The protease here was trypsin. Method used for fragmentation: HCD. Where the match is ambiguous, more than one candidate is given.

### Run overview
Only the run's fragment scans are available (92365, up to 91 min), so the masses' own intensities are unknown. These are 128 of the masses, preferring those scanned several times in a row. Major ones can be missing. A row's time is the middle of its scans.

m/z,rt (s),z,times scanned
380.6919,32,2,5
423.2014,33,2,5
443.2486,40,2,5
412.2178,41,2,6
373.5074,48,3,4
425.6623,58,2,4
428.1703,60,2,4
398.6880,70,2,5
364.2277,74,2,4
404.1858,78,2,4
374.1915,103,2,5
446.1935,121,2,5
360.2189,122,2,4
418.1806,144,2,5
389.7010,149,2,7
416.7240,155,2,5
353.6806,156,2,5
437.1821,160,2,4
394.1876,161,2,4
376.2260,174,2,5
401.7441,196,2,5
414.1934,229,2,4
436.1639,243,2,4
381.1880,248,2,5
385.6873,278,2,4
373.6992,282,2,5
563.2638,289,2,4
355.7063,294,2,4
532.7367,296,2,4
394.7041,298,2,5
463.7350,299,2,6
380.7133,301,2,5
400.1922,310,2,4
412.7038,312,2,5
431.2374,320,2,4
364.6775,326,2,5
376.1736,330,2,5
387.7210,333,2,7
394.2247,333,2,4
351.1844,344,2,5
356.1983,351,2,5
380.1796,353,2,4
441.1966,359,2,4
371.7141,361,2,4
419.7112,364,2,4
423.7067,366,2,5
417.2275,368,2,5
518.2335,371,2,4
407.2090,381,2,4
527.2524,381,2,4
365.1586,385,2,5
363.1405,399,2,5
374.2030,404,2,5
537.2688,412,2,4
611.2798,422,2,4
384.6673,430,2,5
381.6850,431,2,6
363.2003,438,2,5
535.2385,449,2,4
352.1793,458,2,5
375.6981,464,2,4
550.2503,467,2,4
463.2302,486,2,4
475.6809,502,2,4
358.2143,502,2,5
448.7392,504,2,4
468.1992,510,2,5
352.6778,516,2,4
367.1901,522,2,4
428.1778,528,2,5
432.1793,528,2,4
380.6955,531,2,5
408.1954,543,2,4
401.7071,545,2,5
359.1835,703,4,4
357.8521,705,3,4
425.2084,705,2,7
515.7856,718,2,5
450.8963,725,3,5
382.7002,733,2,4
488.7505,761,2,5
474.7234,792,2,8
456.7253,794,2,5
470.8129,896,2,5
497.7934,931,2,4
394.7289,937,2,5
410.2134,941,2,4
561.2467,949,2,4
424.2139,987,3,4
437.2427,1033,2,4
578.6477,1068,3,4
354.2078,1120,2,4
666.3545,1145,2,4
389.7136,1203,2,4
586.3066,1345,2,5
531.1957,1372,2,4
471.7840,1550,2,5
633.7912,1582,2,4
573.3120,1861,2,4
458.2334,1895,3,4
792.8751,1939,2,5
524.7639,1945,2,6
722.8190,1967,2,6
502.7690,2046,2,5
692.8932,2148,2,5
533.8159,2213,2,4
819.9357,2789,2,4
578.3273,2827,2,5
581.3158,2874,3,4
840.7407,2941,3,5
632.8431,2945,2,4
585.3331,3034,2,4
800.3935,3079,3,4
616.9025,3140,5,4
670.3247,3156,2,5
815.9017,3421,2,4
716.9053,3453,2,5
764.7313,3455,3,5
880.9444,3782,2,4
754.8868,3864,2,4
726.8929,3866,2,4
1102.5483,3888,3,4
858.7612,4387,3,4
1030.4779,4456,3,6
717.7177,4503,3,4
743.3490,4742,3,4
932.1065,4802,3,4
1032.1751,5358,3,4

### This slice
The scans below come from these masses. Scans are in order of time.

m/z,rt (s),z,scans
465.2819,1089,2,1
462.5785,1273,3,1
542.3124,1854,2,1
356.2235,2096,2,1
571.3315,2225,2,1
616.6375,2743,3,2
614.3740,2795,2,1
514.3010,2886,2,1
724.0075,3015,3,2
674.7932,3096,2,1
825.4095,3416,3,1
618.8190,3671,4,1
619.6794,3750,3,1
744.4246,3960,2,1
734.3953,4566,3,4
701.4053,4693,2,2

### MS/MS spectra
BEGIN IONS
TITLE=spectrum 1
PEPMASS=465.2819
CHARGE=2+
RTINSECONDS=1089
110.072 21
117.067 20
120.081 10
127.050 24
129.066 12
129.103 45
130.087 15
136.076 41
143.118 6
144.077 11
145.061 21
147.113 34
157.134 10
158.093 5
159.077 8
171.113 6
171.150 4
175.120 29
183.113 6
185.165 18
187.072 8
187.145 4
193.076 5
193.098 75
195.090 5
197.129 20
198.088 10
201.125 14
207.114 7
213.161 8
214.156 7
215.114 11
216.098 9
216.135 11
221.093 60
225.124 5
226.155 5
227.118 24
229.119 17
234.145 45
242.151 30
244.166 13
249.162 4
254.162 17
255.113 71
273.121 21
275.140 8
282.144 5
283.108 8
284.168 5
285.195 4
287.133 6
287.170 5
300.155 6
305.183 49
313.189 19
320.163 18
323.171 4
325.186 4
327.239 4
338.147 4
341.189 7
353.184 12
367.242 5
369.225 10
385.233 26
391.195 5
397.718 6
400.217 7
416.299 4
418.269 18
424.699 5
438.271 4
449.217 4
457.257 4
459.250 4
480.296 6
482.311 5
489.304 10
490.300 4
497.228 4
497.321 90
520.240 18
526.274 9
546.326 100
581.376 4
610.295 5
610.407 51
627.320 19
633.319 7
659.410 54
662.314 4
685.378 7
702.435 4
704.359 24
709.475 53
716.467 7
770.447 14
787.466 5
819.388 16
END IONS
Labelled peaks:
- 147.113: y1
- 244.166: y2
- 497.321: y4
- 249.162: y4++
- 610.407: y5
- 709.475: y6
- 221.093: b2
- 320.163: b3
- 129.103: y1-H2O
- 130.087: y1-NH3
- 226.155: y2-H2O
- 480.296: y4-NH3
- 193.098: a2
- 136.076: imm(Y)
Suggested sequence: GYVLPRPK
How sure: fairly confident, 90%
Probably co-isolated: GSQLGAIASK (2+), giving b2 145.061, y2 234.145, b3 273.121, y3 305.183, y4 418.269, y5 489.304, y6 546.326, y7 659.410, y8 787.466

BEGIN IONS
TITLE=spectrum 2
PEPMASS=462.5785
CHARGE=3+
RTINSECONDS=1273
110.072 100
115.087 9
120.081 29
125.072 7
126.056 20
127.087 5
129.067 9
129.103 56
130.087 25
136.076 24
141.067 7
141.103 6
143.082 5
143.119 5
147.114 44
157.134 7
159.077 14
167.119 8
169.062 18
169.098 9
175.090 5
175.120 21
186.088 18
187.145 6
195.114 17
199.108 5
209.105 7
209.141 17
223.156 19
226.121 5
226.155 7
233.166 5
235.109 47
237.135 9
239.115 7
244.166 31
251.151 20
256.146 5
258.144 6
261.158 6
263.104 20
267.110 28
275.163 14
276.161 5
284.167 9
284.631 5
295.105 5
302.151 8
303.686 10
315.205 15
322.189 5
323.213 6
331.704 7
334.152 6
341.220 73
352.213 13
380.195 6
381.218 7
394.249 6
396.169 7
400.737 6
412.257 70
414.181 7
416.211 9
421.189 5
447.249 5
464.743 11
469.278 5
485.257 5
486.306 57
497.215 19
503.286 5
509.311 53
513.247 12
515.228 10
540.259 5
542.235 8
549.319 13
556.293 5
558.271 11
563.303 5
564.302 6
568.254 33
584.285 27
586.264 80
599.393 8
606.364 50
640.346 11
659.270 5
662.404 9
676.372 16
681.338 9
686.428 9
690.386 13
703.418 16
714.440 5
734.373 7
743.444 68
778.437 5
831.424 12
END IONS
Labelled peaks:
- 147.114: y1
- 315.205: y3
- 412.257: y4
- 509.311: y5
- 606.364: y6
- 303.686: y6++
- 703.418: y7
- 352.213: y7++
- 400.737: y8++
- 267.110: b2
- 414.181: b3
- 515.228: b4
- 586.264: b5
- 129.103: y1-H2O
- 130.087: y1-NH3
- 394.249: y4-H2O
- 396.169: b3-H2O
- 497.215: b4-H2O
- 568.254: b5-H2O
- 284.631: b5-H2O++
- 239.115: a2
- 558.271: a5
- 110.072: imm(H)
- 120.081: imm(F)
Suggested sequence: HEFTAPPPPPPAK
How sure: confident, 99%
Probably co-isolated: DFIHAPPK (2+), giving y2 244.166, b2 263.104, y3 341.220, b4 513.247, y5 549.319, b5 584.285, y6 662.404, b6 681.338

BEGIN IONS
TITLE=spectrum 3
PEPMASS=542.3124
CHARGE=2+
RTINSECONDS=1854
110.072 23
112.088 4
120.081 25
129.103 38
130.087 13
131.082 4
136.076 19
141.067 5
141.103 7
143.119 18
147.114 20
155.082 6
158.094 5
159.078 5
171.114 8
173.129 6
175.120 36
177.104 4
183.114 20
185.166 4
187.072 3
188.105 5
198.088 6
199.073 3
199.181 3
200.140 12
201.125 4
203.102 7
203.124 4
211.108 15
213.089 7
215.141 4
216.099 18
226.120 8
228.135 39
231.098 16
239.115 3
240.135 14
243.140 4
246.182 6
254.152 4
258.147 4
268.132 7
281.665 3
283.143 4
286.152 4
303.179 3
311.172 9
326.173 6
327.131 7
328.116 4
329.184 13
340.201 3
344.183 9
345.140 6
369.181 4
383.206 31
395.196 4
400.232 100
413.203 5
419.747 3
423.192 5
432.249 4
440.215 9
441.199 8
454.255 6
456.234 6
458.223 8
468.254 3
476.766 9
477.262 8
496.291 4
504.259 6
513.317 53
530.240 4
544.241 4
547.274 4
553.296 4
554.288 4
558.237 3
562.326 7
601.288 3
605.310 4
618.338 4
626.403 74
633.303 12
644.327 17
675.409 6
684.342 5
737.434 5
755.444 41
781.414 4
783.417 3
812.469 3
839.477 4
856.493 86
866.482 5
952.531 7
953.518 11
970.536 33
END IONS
Labelled peaks:
- 175.120: y1
- 303.179: y2
- 400.232: y3
- 513.317: y4
- 626.403: y5
- 755.444: y6
- 856.493: y7
- 970.536: y8
- 228.135: b2
- 329.184: b3
- 458.223: b4
- 158.094: y1-NH3
- 286.152: y2-NH3
- 383.206: y3-NH3
- 496.291: y4-NH3
- 737.434: y6-H2O
- 419.747: y7-H2O++
- 952.531: y8-H2O
- 953.518: y8-NH3
- 476.766: y8-H2O++
- 477.262: y8-NH3++
- 211.108: b2-NH3
- 311.172: b3-H2O
- 440.215: b4-H2O
- 441.199: b4-NH3
- 553.296: b5-H2O
- 554.288: b5-NH3
- 200.140: a2
- 188.105: int(NT-CO)
- 198.088: int(NT-H2O)
- 203.102: int(TE-CO)
- 213.089: int(TE-H2O)
- 216.099: int(NT)
- 226.120: int(PQ)
- 231.098: int(TE)
- 326.173: int(TEL-H2O)
- 327.131: int(NTE-H2O)
- 344.183: int(TEL)
- 345.140: int(NTE)
- 112.088: imm(R-NH3)
Suggested sequence: INTELIPQR
How sure: tentative, 50%
Alternative assignments: INTEIIPQR (tentative, 50%)
These differ only by I and L, which have the same mass.

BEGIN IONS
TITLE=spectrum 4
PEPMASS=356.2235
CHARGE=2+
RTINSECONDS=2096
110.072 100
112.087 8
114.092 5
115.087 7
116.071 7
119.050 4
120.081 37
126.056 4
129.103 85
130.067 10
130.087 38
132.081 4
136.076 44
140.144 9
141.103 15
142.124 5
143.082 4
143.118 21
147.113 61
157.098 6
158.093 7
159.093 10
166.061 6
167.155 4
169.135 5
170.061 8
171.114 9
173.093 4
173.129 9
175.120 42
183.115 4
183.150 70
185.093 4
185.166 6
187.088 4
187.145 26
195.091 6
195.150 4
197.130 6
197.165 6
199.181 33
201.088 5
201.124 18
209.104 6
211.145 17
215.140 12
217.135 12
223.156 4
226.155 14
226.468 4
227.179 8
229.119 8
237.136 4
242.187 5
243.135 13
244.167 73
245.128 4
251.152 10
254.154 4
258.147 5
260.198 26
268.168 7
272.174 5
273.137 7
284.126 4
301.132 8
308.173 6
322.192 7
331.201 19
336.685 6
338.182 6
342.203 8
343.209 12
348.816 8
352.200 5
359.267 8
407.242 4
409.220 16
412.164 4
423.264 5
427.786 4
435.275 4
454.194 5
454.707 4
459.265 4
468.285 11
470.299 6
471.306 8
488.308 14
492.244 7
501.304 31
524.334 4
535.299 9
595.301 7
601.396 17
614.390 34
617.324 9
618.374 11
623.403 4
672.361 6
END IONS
Labelled peaks: nothing assigned
Suggested sequence: none found

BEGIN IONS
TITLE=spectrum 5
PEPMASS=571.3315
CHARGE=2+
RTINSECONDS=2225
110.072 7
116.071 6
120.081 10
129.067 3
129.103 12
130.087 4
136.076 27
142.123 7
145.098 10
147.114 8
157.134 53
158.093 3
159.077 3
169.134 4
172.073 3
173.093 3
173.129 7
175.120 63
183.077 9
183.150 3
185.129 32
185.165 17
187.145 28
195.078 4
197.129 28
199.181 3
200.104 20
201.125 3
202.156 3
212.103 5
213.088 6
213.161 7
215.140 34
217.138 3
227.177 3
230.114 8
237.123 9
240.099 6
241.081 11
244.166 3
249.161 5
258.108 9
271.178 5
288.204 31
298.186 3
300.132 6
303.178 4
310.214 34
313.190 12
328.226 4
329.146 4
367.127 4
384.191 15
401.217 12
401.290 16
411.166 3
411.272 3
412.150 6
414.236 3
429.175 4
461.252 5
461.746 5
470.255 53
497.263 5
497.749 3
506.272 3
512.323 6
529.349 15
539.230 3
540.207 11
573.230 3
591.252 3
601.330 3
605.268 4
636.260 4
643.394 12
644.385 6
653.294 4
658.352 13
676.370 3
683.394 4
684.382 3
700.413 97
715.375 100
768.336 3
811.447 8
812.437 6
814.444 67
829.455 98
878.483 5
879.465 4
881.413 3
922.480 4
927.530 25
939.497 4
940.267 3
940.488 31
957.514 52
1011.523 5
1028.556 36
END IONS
Labelled peaks:
- 175.120: y1
- 401.217: y3
- 601.330: y5
- 658.352: y6
- 715.375: y7
- 814.444: y8
- 927.530: y9
- 215.140: b2
- 328.226: b3
- 158.093: y1-NH3
- 384.191: y3-NH3
- 506.272: y10-NH3++
- 197.129: b2-H2O
- 310.214: b3-H2O
- 187.145: a2
Suggested sequence: ITIVGGSIPER
How sure: confident, 99%

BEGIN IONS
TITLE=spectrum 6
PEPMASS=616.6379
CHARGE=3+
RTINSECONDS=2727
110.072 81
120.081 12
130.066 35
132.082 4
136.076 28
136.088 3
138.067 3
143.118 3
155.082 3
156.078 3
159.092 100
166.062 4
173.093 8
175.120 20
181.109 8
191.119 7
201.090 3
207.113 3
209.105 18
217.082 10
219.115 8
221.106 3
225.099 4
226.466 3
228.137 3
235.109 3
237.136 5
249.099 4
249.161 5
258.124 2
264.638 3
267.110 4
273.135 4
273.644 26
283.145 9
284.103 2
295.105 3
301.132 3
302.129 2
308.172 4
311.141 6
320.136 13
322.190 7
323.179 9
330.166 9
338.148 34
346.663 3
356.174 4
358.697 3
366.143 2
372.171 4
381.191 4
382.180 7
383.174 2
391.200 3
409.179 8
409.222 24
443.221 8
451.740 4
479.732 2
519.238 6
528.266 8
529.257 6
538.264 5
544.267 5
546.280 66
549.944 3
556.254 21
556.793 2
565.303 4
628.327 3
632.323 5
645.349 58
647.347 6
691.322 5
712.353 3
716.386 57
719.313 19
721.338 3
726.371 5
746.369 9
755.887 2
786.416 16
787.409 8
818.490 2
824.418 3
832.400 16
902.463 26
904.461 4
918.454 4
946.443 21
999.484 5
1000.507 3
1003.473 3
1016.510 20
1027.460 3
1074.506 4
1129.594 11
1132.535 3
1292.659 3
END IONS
Labelled peaks:
- 175.120: y1
- 322.190: y2
- 409.222: y3
- 546.280: y4
- 273.644: y4++
- 645.349: y5
- 323.179: y5++
- 716.386: y6
- 358.697: y6++
- 902.463: y7
- 451.740: y7++
- 1016.510: y8
- 1129.594: y9
- 565.303: y9++
- 1292.659: y10
- 755.887: y12++
- 824.418: y13++
- 549.944: y13+++
- 201.090: b2
- 338.148: b3
- 409.179: b4
- 556.254: b5
- 719.313: b6
- 832.400: b7
- 946.443: b8
- 1132.535: b9
- 528.266: y4-H2O
- 529.257: y4-NH3
- 264.638: y4-H2O++
- 628.327: y5-NH3
- 443.221: y7-NH3++
- 999.484: y8-NH3
- 556.793: y9-NH3++
- 320.136: b3-H2O
- 173.093: a2
- 381.191: a4
- 691.322: a6
- 918.454: a8
- 181.109: int(HA-CO)
- 191.119: int(AF-CO)
- 207.113: int(SF-CO)
- 209.105: int(HA)
- 219.115: int(AF)
- 225.099: int(HS)
- 228.137: int(LN)
- 235.109: int(SF)
- 237.136: int(VH)
- 249.099: int(EH-H2O)
- 258.124: int(WA)
- 267.110: int(EH)
- 273.135: int(NW-CO)
- 283.145: int(FY-CO)
- 301.132: int(NW)
- 308.172: int(AVH)
- 311.141: int(FY)
- 356.174: int(HAF)
- 372.171: int(NWA)
- 382.180: int(AFY)
- 391.200: int(YLN)
- 519.238: int(HAFY)
- 538.264: int(FYLN)
- 110.072: imm(H)
- 120.081: imm(F)
- 136.076: imm(Y)
- 159.092: imm(W)
Suggested sequence: AEHAFYLNWAVHSFR
How sure: confident, 99%

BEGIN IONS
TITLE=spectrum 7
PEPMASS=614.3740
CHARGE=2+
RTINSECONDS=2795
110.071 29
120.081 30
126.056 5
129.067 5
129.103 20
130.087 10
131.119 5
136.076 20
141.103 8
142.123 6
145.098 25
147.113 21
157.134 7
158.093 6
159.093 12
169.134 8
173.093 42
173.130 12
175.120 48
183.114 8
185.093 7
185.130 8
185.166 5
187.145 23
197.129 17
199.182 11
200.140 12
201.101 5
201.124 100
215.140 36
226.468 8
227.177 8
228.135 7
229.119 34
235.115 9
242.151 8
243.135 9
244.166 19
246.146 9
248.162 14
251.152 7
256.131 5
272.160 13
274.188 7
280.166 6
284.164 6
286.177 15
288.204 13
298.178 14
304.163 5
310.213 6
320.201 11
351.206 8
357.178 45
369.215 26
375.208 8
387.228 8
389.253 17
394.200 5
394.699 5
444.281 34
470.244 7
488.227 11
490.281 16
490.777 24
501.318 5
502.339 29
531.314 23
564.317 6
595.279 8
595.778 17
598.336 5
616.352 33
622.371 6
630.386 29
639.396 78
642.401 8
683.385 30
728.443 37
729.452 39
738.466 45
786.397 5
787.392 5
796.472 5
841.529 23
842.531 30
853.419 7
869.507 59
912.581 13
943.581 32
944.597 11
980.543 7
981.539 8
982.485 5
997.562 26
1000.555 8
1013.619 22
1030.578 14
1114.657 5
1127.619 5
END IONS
Labelled peaks:
- 175.120: y1
- 274.188: y2
- 501.318: y4
- 728.443: y6
- 841.529: y7
- 1013.619: y9
- 1114.657: y10
- 215.140: b2
- 387.228: b4
- 158.093: y1-NH3
- 598.336: y5-NH3
- 197.129: b2-H2O
- 298.178: b3-H2O
- 369.215: b4-H2O
- 187.145: a2
Suggested sequence: LTTAILNQVVR
How sure: confident, 99%

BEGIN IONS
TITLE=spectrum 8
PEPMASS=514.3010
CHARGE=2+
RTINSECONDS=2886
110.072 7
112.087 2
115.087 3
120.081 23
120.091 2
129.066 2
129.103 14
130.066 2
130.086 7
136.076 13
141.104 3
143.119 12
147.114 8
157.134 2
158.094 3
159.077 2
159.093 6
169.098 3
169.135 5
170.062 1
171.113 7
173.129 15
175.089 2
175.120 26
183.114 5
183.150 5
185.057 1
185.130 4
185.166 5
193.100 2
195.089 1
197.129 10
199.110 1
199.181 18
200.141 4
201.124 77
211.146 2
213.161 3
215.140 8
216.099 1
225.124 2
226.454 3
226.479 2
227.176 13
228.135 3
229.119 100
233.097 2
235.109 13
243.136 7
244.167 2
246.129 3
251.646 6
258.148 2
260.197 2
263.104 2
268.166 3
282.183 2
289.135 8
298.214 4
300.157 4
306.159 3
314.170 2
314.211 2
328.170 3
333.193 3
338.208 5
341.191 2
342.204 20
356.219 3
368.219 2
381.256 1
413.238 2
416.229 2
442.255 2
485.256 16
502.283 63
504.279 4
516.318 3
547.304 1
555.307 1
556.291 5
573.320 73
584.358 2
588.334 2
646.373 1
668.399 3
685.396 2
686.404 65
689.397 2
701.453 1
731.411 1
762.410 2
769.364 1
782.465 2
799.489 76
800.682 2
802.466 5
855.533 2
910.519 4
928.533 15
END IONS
Labelled peaks:
- 175.120: y1
- 306.159: y2
- 502.283: y4
- 251.646: y4++
- 573.320: y5
- 686.404: y6
- 799.489: y7
- 928.533: y8
- 229.119: b2
- 342.204: b3
- 158.094: y1-NH3
- 289.135: y2-NH3
- 485.256: y4-NH3
- 556.291: y5-NH3
- 782.465: y7-NH3
- 910.519: y8-H2O
- 201.124: a2
- 314.211: a3
- 141.104: int(AP-CO)
- 157.134: int(LA-CO)
- 169.098: int(AP)
- 169.135: int(PV-CO)
- 185.130: int(LA)
- 197.129: int(PV)
- 199.181: int(LL-CO)
- 215.140: int(EL-CO)
- 225.124: int(EL-H2O)
- 227.176: int(LL)
- 243.136: int(EL)
- 268.166: int(APV)
- 282.183: int(LAP)
- 298.214: int(LLA)
- 328.170: int(PVM)
- 338.208: int(ELL-H2O)
- 356.219: int(ELL)
- 112.087: imm(R-NH3)
Suggested sequence: VELLAPVMR
How sure: confident, 98%

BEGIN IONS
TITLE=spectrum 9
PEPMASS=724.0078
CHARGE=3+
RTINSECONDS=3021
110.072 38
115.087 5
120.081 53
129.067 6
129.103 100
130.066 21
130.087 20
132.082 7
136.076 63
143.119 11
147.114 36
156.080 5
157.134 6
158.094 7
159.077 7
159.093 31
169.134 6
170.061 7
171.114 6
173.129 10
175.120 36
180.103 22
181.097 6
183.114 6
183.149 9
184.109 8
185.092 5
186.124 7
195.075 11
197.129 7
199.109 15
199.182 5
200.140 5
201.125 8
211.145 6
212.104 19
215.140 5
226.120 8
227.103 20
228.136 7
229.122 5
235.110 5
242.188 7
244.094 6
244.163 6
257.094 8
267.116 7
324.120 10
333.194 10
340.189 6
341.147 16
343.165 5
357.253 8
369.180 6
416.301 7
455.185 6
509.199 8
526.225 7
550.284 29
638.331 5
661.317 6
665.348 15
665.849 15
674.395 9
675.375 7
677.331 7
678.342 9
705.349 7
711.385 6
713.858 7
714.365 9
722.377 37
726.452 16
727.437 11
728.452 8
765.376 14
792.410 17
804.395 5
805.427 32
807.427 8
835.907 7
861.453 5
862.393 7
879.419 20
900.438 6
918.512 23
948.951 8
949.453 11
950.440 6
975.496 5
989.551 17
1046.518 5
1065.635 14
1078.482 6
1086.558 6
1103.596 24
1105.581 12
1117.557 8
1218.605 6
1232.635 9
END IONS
Labelled peaks: nothing assigned
Suggested sequence: unknown

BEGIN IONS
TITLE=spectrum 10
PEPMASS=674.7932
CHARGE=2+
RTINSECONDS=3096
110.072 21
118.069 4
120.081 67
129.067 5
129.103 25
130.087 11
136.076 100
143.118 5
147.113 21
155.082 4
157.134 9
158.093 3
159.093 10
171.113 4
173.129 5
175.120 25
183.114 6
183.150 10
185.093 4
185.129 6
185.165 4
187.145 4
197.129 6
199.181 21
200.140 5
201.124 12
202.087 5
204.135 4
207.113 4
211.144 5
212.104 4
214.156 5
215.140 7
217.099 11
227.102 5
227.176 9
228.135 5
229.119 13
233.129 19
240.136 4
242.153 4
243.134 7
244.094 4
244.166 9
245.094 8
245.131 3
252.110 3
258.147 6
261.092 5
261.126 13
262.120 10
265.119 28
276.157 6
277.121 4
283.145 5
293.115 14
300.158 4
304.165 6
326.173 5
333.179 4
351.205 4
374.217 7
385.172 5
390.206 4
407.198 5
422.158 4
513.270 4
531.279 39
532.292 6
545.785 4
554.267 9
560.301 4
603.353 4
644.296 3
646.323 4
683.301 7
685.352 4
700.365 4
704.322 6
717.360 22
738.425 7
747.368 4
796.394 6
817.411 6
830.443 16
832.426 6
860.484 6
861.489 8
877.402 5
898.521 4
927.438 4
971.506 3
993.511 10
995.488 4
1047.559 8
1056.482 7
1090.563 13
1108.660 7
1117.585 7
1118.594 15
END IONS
Labelled peaks:
- 147.113: y1
- 276.157: y2
- 407.198: y3
- 554.267: y4
- 796.394: y6
- 927.438: y7
- 1056.482: y8
- 293.115: b2
- 422.158: b3
- 129.103: y1-H2O
- 130.087: y1-NH3
- 258.147: y2-H2O
- 265.119: a2
- 390.206: int(IEF)
- 120.081: imm(F)
- 136.076: imm(Y)
Suggested sequence: YEEMIEFMEK
How sure: confident, 99%

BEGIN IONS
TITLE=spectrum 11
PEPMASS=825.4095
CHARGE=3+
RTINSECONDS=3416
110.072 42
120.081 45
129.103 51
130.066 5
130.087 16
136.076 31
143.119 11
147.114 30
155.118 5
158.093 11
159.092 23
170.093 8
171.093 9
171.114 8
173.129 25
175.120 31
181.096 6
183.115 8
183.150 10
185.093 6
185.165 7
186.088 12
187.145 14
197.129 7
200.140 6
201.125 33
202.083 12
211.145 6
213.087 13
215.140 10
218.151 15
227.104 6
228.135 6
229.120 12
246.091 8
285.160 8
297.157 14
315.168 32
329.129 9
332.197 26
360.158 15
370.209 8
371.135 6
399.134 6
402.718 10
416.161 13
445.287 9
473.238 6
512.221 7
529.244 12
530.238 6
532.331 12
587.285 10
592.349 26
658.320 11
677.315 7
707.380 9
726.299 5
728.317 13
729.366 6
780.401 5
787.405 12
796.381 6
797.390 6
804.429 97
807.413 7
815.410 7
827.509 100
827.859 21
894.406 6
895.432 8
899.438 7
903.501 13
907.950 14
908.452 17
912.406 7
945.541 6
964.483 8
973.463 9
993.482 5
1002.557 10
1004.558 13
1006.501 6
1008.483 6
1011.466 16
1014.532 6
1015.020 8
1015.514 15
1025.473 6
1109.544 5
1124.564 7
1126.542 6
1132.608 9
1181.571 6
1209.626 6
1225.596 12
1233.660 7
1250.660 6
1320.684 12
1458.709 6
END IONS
Labelled peaks:
- 147.114: y1
- 218.151: y2
- 332.197: y3
- 592.349: y5
- 707.380: y6
- 804.429: y7
- 402.718: y7++
- 903.501: y8
- 1132.608: y10
- 1233.660: y11
- 1320.684: y12
- 907.950: y16++
- 964.483: y17++
- 1015.020: y18++
- 201.125: b2
- 315.168: b3
- 129.103: y1-H2O
- 130.087: y1-NH3
- 200.140: y2-H2O
- 787.405: y7-NH3
- 1014.532: y9-NH3
- 899.438: y16-NH3++
- 1006.501: y18-NH3++
- 183.115: b2-H2O
- 297.157: b3-H2O
- 529.244: b5-H2O
- 173.129: a2
- 158.093: int(NA-CO)
- 185.093: int(PD-CO)
- 186.088: int(NA)
- 187.145: int(TI-CO)
- 197.129: int(VP)
- 202.083: int(SN)
- 213.087: int(PD)
- 215.140: int(TI)
- 228.135: int(QV)
- 246.091: int(NM)
- 360.158: int(PDF)
- 587.285: int(PDFLN)
- 658.320: int(PDFLNA)
- 110.072: imm(H)
- 120.081: imm(F)
- 159.092: imm(W)
- 908.452: y16++ iso1
- 1015.514: y18++ iso1
Suggested sequence: ISNMTIWGNHSTTQVPDFLNAK
How sure: confident, 99%

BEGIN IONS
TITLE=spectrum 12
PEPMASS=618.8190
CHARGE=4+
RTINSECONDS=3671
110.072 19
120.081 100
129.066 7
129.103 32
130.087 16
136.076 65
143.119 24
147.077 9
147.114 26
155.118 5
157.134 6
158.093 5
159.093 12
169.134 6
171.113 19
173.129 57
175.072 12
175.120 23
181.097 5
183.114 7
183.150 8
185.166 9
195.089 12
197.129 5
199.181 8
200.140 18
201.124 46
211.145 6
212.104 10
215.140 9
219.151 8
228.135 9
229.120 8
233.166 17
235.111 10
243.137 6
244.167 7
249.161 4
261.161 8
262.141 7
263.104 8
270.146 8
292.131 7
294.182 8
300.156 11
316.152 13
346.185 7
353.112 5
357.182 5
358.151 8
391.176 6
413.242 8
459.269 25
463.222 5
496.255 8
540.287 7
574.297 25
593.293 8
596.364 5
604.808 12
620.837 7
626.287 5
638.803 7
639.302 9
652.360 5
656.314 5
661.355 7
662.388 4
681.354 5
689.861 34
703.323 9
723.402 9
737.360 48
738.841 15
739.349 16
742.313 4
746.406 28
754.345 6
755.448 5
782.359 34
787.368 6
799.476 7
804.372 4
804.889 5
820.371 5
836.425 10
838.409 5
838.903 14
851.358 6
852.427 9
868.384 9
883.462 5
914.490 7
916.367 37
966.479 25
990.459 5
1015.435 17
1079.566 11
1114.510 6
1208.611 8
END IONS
Labelled peaks:
- 147.114: y1
- 262.141: y2
- 496.255: y4
- 652.360: y5
- 966.479: y8
- 1079.566: y9
- 540.287: y9++
- 1208.611: y10
- 604.808: y10++
- 661.355: y11++
- 689.861: y12++
- 746.406: y13++
- 201.124: b2
- 316.152: b3
- 463.222: b4
- 626.287: b5
- 754.345: b6
- 868.384: b7
- 129.103: y1-H2O
- 130.087: y1-NH3
- 681.354: y12-NH3++
- 183.114: b2-H2O
- 851.358: b7-NH3
- 173.129: a2
- 143.119: int(LG-CO)
- 171.113: int(LG)
- 200.140: int(NI-CO)
- 215.140: int(LE-CO)
- 228.135: int(NI)
- 229.120: int(LD)
- 235.111: int(DF-CO)
- 243.137: int(LE)
- 263.104: int(DF)
- 292.131: int(YQ)
- 300.156: int(GLE)
- 357.182: int(EIN)
- 413.242: int(LGLE)
- 110.072: imm(H)
- 120.081: imm(F)
- 136.076: imm(Y)
Suggested sequence: SLDFYQNILGLEINEARPHDK
How sure: confident, 99%

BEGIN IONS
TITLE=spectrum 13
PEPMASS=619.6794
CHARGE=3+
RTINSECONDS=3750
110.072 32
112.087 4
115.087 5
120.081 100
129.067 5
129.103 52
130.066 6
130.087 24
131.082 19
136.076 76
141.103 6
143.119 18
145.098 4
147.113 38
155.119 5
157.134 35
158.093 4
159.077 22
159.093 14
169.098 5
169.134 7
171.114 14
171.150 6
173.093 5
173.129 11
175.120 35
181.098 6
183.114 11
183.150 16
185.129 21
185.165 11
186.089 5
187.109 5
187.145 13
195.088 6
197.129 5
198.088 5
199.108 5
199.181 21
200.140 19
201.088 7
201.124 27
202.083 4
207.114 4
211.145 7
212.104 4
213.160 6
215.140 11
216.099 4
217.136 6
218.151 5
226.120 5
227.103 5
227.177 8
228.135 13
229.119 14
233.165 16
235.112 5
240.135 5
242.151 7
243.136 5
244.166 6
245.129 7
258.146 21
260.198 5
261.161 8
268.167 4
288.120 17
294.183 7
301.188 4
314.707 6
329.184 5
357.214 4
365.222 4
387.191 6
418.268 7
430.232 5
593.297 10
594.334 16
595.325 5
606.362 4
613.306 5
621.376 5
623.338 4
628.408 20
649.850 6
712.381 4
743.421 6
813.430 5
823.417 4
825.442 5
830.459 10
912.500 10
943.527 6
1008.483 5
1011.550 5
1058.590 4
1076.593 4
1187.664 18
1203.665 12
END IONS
Labelled peaks:
- 147.113: y1
- 218.151: y2
- 365.222: y3
- 183.114: y3++
- 606.362: y5
- 743.421: y6
- 830.459: y7
- 943.527: y8
- 1187.664: y10
- 594.334: y10++
- 185.129: b2
- 329.184: b4
- 129.103: y1-H2O
- 130.087: y1-NH3
- 200.140: y2-H2O
- 201.124: y2-NH3
- 813.430: y7-NH3
- 649.850: y11-H2O++
- 157.134: a2
- 244.166: a3
- 301.188: a4
- 198.088: int(ASG-H2O)
- 216.099: int(ASG)
- 240.135: int(SGL-H2O)
- 258.146: int(SGL)
- 357.214: int(SGLV)
- 110.072: imm(H)
- 120.081: imm(F)
Suggested sequence: LASGLVEPFISHLQFAK
How sure: confident, 99%

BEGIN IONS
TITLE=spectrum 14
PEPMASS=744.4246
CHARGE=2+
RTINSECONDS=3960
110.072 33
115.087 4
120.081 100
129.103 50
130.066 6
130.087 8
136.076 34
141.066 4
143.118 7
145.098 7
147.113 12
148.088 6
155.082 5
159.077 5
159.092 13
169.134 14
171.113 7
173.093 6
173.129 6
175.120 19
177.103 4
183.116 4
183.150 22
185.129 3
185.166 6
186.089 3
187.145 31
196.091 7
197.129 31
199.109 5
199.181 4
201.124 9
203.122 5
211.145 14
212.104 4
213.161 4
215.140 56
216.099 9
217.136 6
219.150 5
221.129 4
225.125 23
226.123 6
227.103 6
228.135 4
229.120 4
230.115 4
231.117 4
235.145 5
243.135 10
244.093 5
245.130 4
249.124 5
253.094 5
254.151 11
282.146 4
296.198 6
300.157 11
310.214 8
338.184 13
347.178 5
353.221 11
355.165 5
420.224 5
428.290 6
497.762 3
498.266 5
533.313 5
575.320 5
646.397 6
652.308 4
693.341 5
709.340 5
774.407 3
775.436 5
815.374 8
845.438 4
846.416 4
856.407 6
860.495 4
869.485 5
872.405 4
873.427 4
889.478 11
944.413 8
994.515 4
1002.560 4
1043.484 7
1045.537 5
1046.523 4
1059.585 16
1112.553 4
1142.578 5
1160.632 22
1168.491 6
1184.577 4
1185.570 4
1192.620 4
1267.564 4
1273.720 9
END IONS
Labelled peaks:
- 175.120: y1
- 420.224: y4
- 533.313: y5
- 646.397: y6
- 775.436: y7
- 889.478: y8
- 1002.560: y9
- 1059.585: y10
- 1160.632: y11
- 1273.720: y12
- 215.140: b2
- 197.129: b2-H2O
- 310.214: b3-H2O
- 187.145: a2
Suggested sequence: TLITGLNELLTSGR
How sure: confident, 99%

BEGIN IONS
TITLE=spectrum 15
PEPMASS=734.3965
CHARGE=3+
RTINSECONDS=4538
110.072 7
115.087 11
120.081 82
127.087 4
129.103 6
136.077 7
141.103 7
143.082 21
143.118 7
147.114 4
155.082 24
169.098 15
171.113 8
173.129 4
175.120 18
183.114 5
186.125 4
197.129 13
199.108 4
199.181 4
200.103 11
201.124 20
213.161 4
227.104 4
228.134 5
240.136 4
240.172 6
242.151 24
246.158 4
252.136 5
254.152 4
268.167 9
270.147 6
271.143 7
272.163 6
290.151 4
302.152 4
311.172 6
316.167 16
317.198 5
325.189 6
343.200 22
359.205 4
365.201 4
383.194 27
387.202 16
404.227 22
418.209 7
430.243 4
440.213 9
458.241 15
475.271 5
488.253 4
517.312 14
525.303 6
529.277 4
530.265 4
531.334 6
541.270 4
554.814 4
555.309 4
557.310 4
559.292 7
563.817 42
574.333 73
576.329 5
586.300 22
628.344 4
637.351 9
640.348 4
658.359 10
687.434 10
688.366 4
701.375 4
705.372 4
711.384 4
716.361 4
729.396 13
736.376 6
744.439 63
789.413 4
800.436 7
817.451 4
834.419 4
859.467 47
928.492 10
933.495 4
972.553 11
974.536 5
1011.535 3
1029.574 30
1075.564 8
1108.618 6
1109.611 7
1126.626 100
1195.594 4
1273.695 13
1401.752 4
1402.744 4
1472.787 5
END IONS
Labelled peaks:
- 175.120: y1
- 246.158: y2
- 317.198: y3
- 404.227: y4
- 517.312: y5
- 574.333: y6
- 744.439: y8
- 859.467: y9
- 972.553: y10
- 1029.574: y11
- 1126.626: y12
- 563.817: y12++
- 1273.695: y13
- 637.351: y13++
- 1401.752: y14
- 701.375: y14++
- 1472.787: y15
- 143.082: b2
- 242.151: b3
- 343.200: b4
- 658.359: b7
- 729.396: b8
- 800.436: b9
- 928.492: b10
- 1075.564: b11
- 387.202: y4-NH3
- 557.310: y6-NH3
- 1108.618: y12-H2O
- 554.814: y12-H2O++
- 555.309: y12-NH3++
- 628.344: y13-H2O++
- 325.189: b4-H2O
- 640.348: b7-H2O
- 711.384: b8-H2O
- 115.087: a2
- 127.087: int(PG-CO)
- 141.103: int(PA-CO)
- 143.118: int(AV-CO)
- 155.082: int(PG)
- 169.098: int(PA)
- 171.113: int(AV)
- 173.129: int(VT-CO)
- 183.114: int(VT-H2O)
- 199.108: int(TP)
- 200.103: int(AQ)
- 201.124: int(VT)
- 228.134: int(GLG)
- 252.136: int(TPA-H2O)
- 254.152: int(AVT-H2O)
- 268.167: int(PGL)
- 270.147: int(TPA)
- 271.143: int(AAQ)
- 272.163: int(AVT)
- 290.151: int(AFA)
- 302.152: int(FPG)
- 316.167: int(PAF)
- 383.194: int(PGLN(+0.98))
- 418.209: int(FAAQ)
- 440.213: int(PGLN(+0.98)G)
- 458.241: int(PAFAA)
- 586.300: int(PAFAAQ)
- 120.081: imm(F)
- 1402.744: y14 iso1
Suggested sequence: AAVTPAFAAQFPGLN(+0.98)GLGLSAAR
How sure: confident, 99%

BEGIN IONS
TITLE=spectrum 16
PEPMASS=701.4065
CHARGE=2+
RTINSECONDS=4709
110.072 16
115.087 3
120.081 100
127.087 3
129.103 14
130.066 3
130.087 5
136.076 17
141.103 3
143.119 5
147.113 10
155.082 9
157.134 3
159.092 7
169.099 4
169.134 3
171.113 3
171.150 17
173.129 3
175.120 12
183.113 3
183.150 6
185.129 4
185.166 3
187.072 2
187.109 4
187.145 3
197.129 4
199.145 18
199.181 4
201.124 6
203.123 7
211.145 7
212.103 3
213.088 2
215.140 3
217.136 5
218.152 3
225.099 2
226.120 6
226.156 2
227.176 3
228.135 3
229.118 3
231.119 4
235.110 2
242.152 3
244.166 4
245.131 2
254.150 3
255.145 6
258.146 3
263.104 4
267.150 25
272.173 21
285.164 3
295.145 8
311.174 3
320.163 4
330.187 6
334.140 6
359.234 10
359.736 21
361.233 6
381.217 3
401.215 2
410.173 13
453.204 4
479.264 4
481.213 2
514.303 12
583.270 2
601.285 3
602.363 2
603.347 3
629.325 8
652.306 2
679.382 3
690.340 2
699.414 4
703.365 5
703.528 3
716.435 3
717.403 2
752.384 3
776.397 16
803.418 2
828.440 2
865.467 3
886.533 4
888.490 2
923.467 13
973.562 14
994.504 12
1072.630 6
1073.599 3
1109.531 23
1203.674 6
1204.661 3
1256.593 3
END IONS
Labelled peaks:
- 147.113: y1
- 886.533: y8
- 973.562: y9
- 1072.630: y10
- 1203.674: y11
- 199.145: b2
- 330.187: b3
- 129.103: y1-H2O
- 130.087: y1-NH3
- 171.150: a2
Suggested sequence: VVMVSGLLDDLLK
How sure: fairly confident, 90%

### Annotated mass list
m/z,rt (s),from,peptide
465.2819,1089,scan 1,GYVLPRPK
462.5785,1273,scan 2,HEFTAPPPPPPAK
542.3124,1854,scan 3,INTELIPQR (I or L uncertain)
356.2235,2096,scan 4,unknown
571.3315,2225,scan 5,ITIVGGSIPER
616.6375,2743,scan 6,AEHAFYLNWAVHSFR
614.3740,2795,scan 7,LTTAILNQVVR
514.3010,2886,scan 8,VELLAPVMR
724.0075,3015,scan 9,unknown
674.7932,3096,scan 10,YEEMIEFMEK
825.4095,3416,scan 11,ISNMTIWGNHSTTQVPDFLNAK
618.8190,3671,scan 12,SLDFYQNILGLEINEARPHDK
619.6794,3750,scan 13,LASGLVEPFISHLQFAK
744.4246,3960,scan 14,TLITGLNELLTSGR
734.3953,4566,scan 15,AAVTPAFAAQFPGLN(+0.98)GLGLSAAR
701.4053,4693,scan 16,VVMVSGLLDDLLK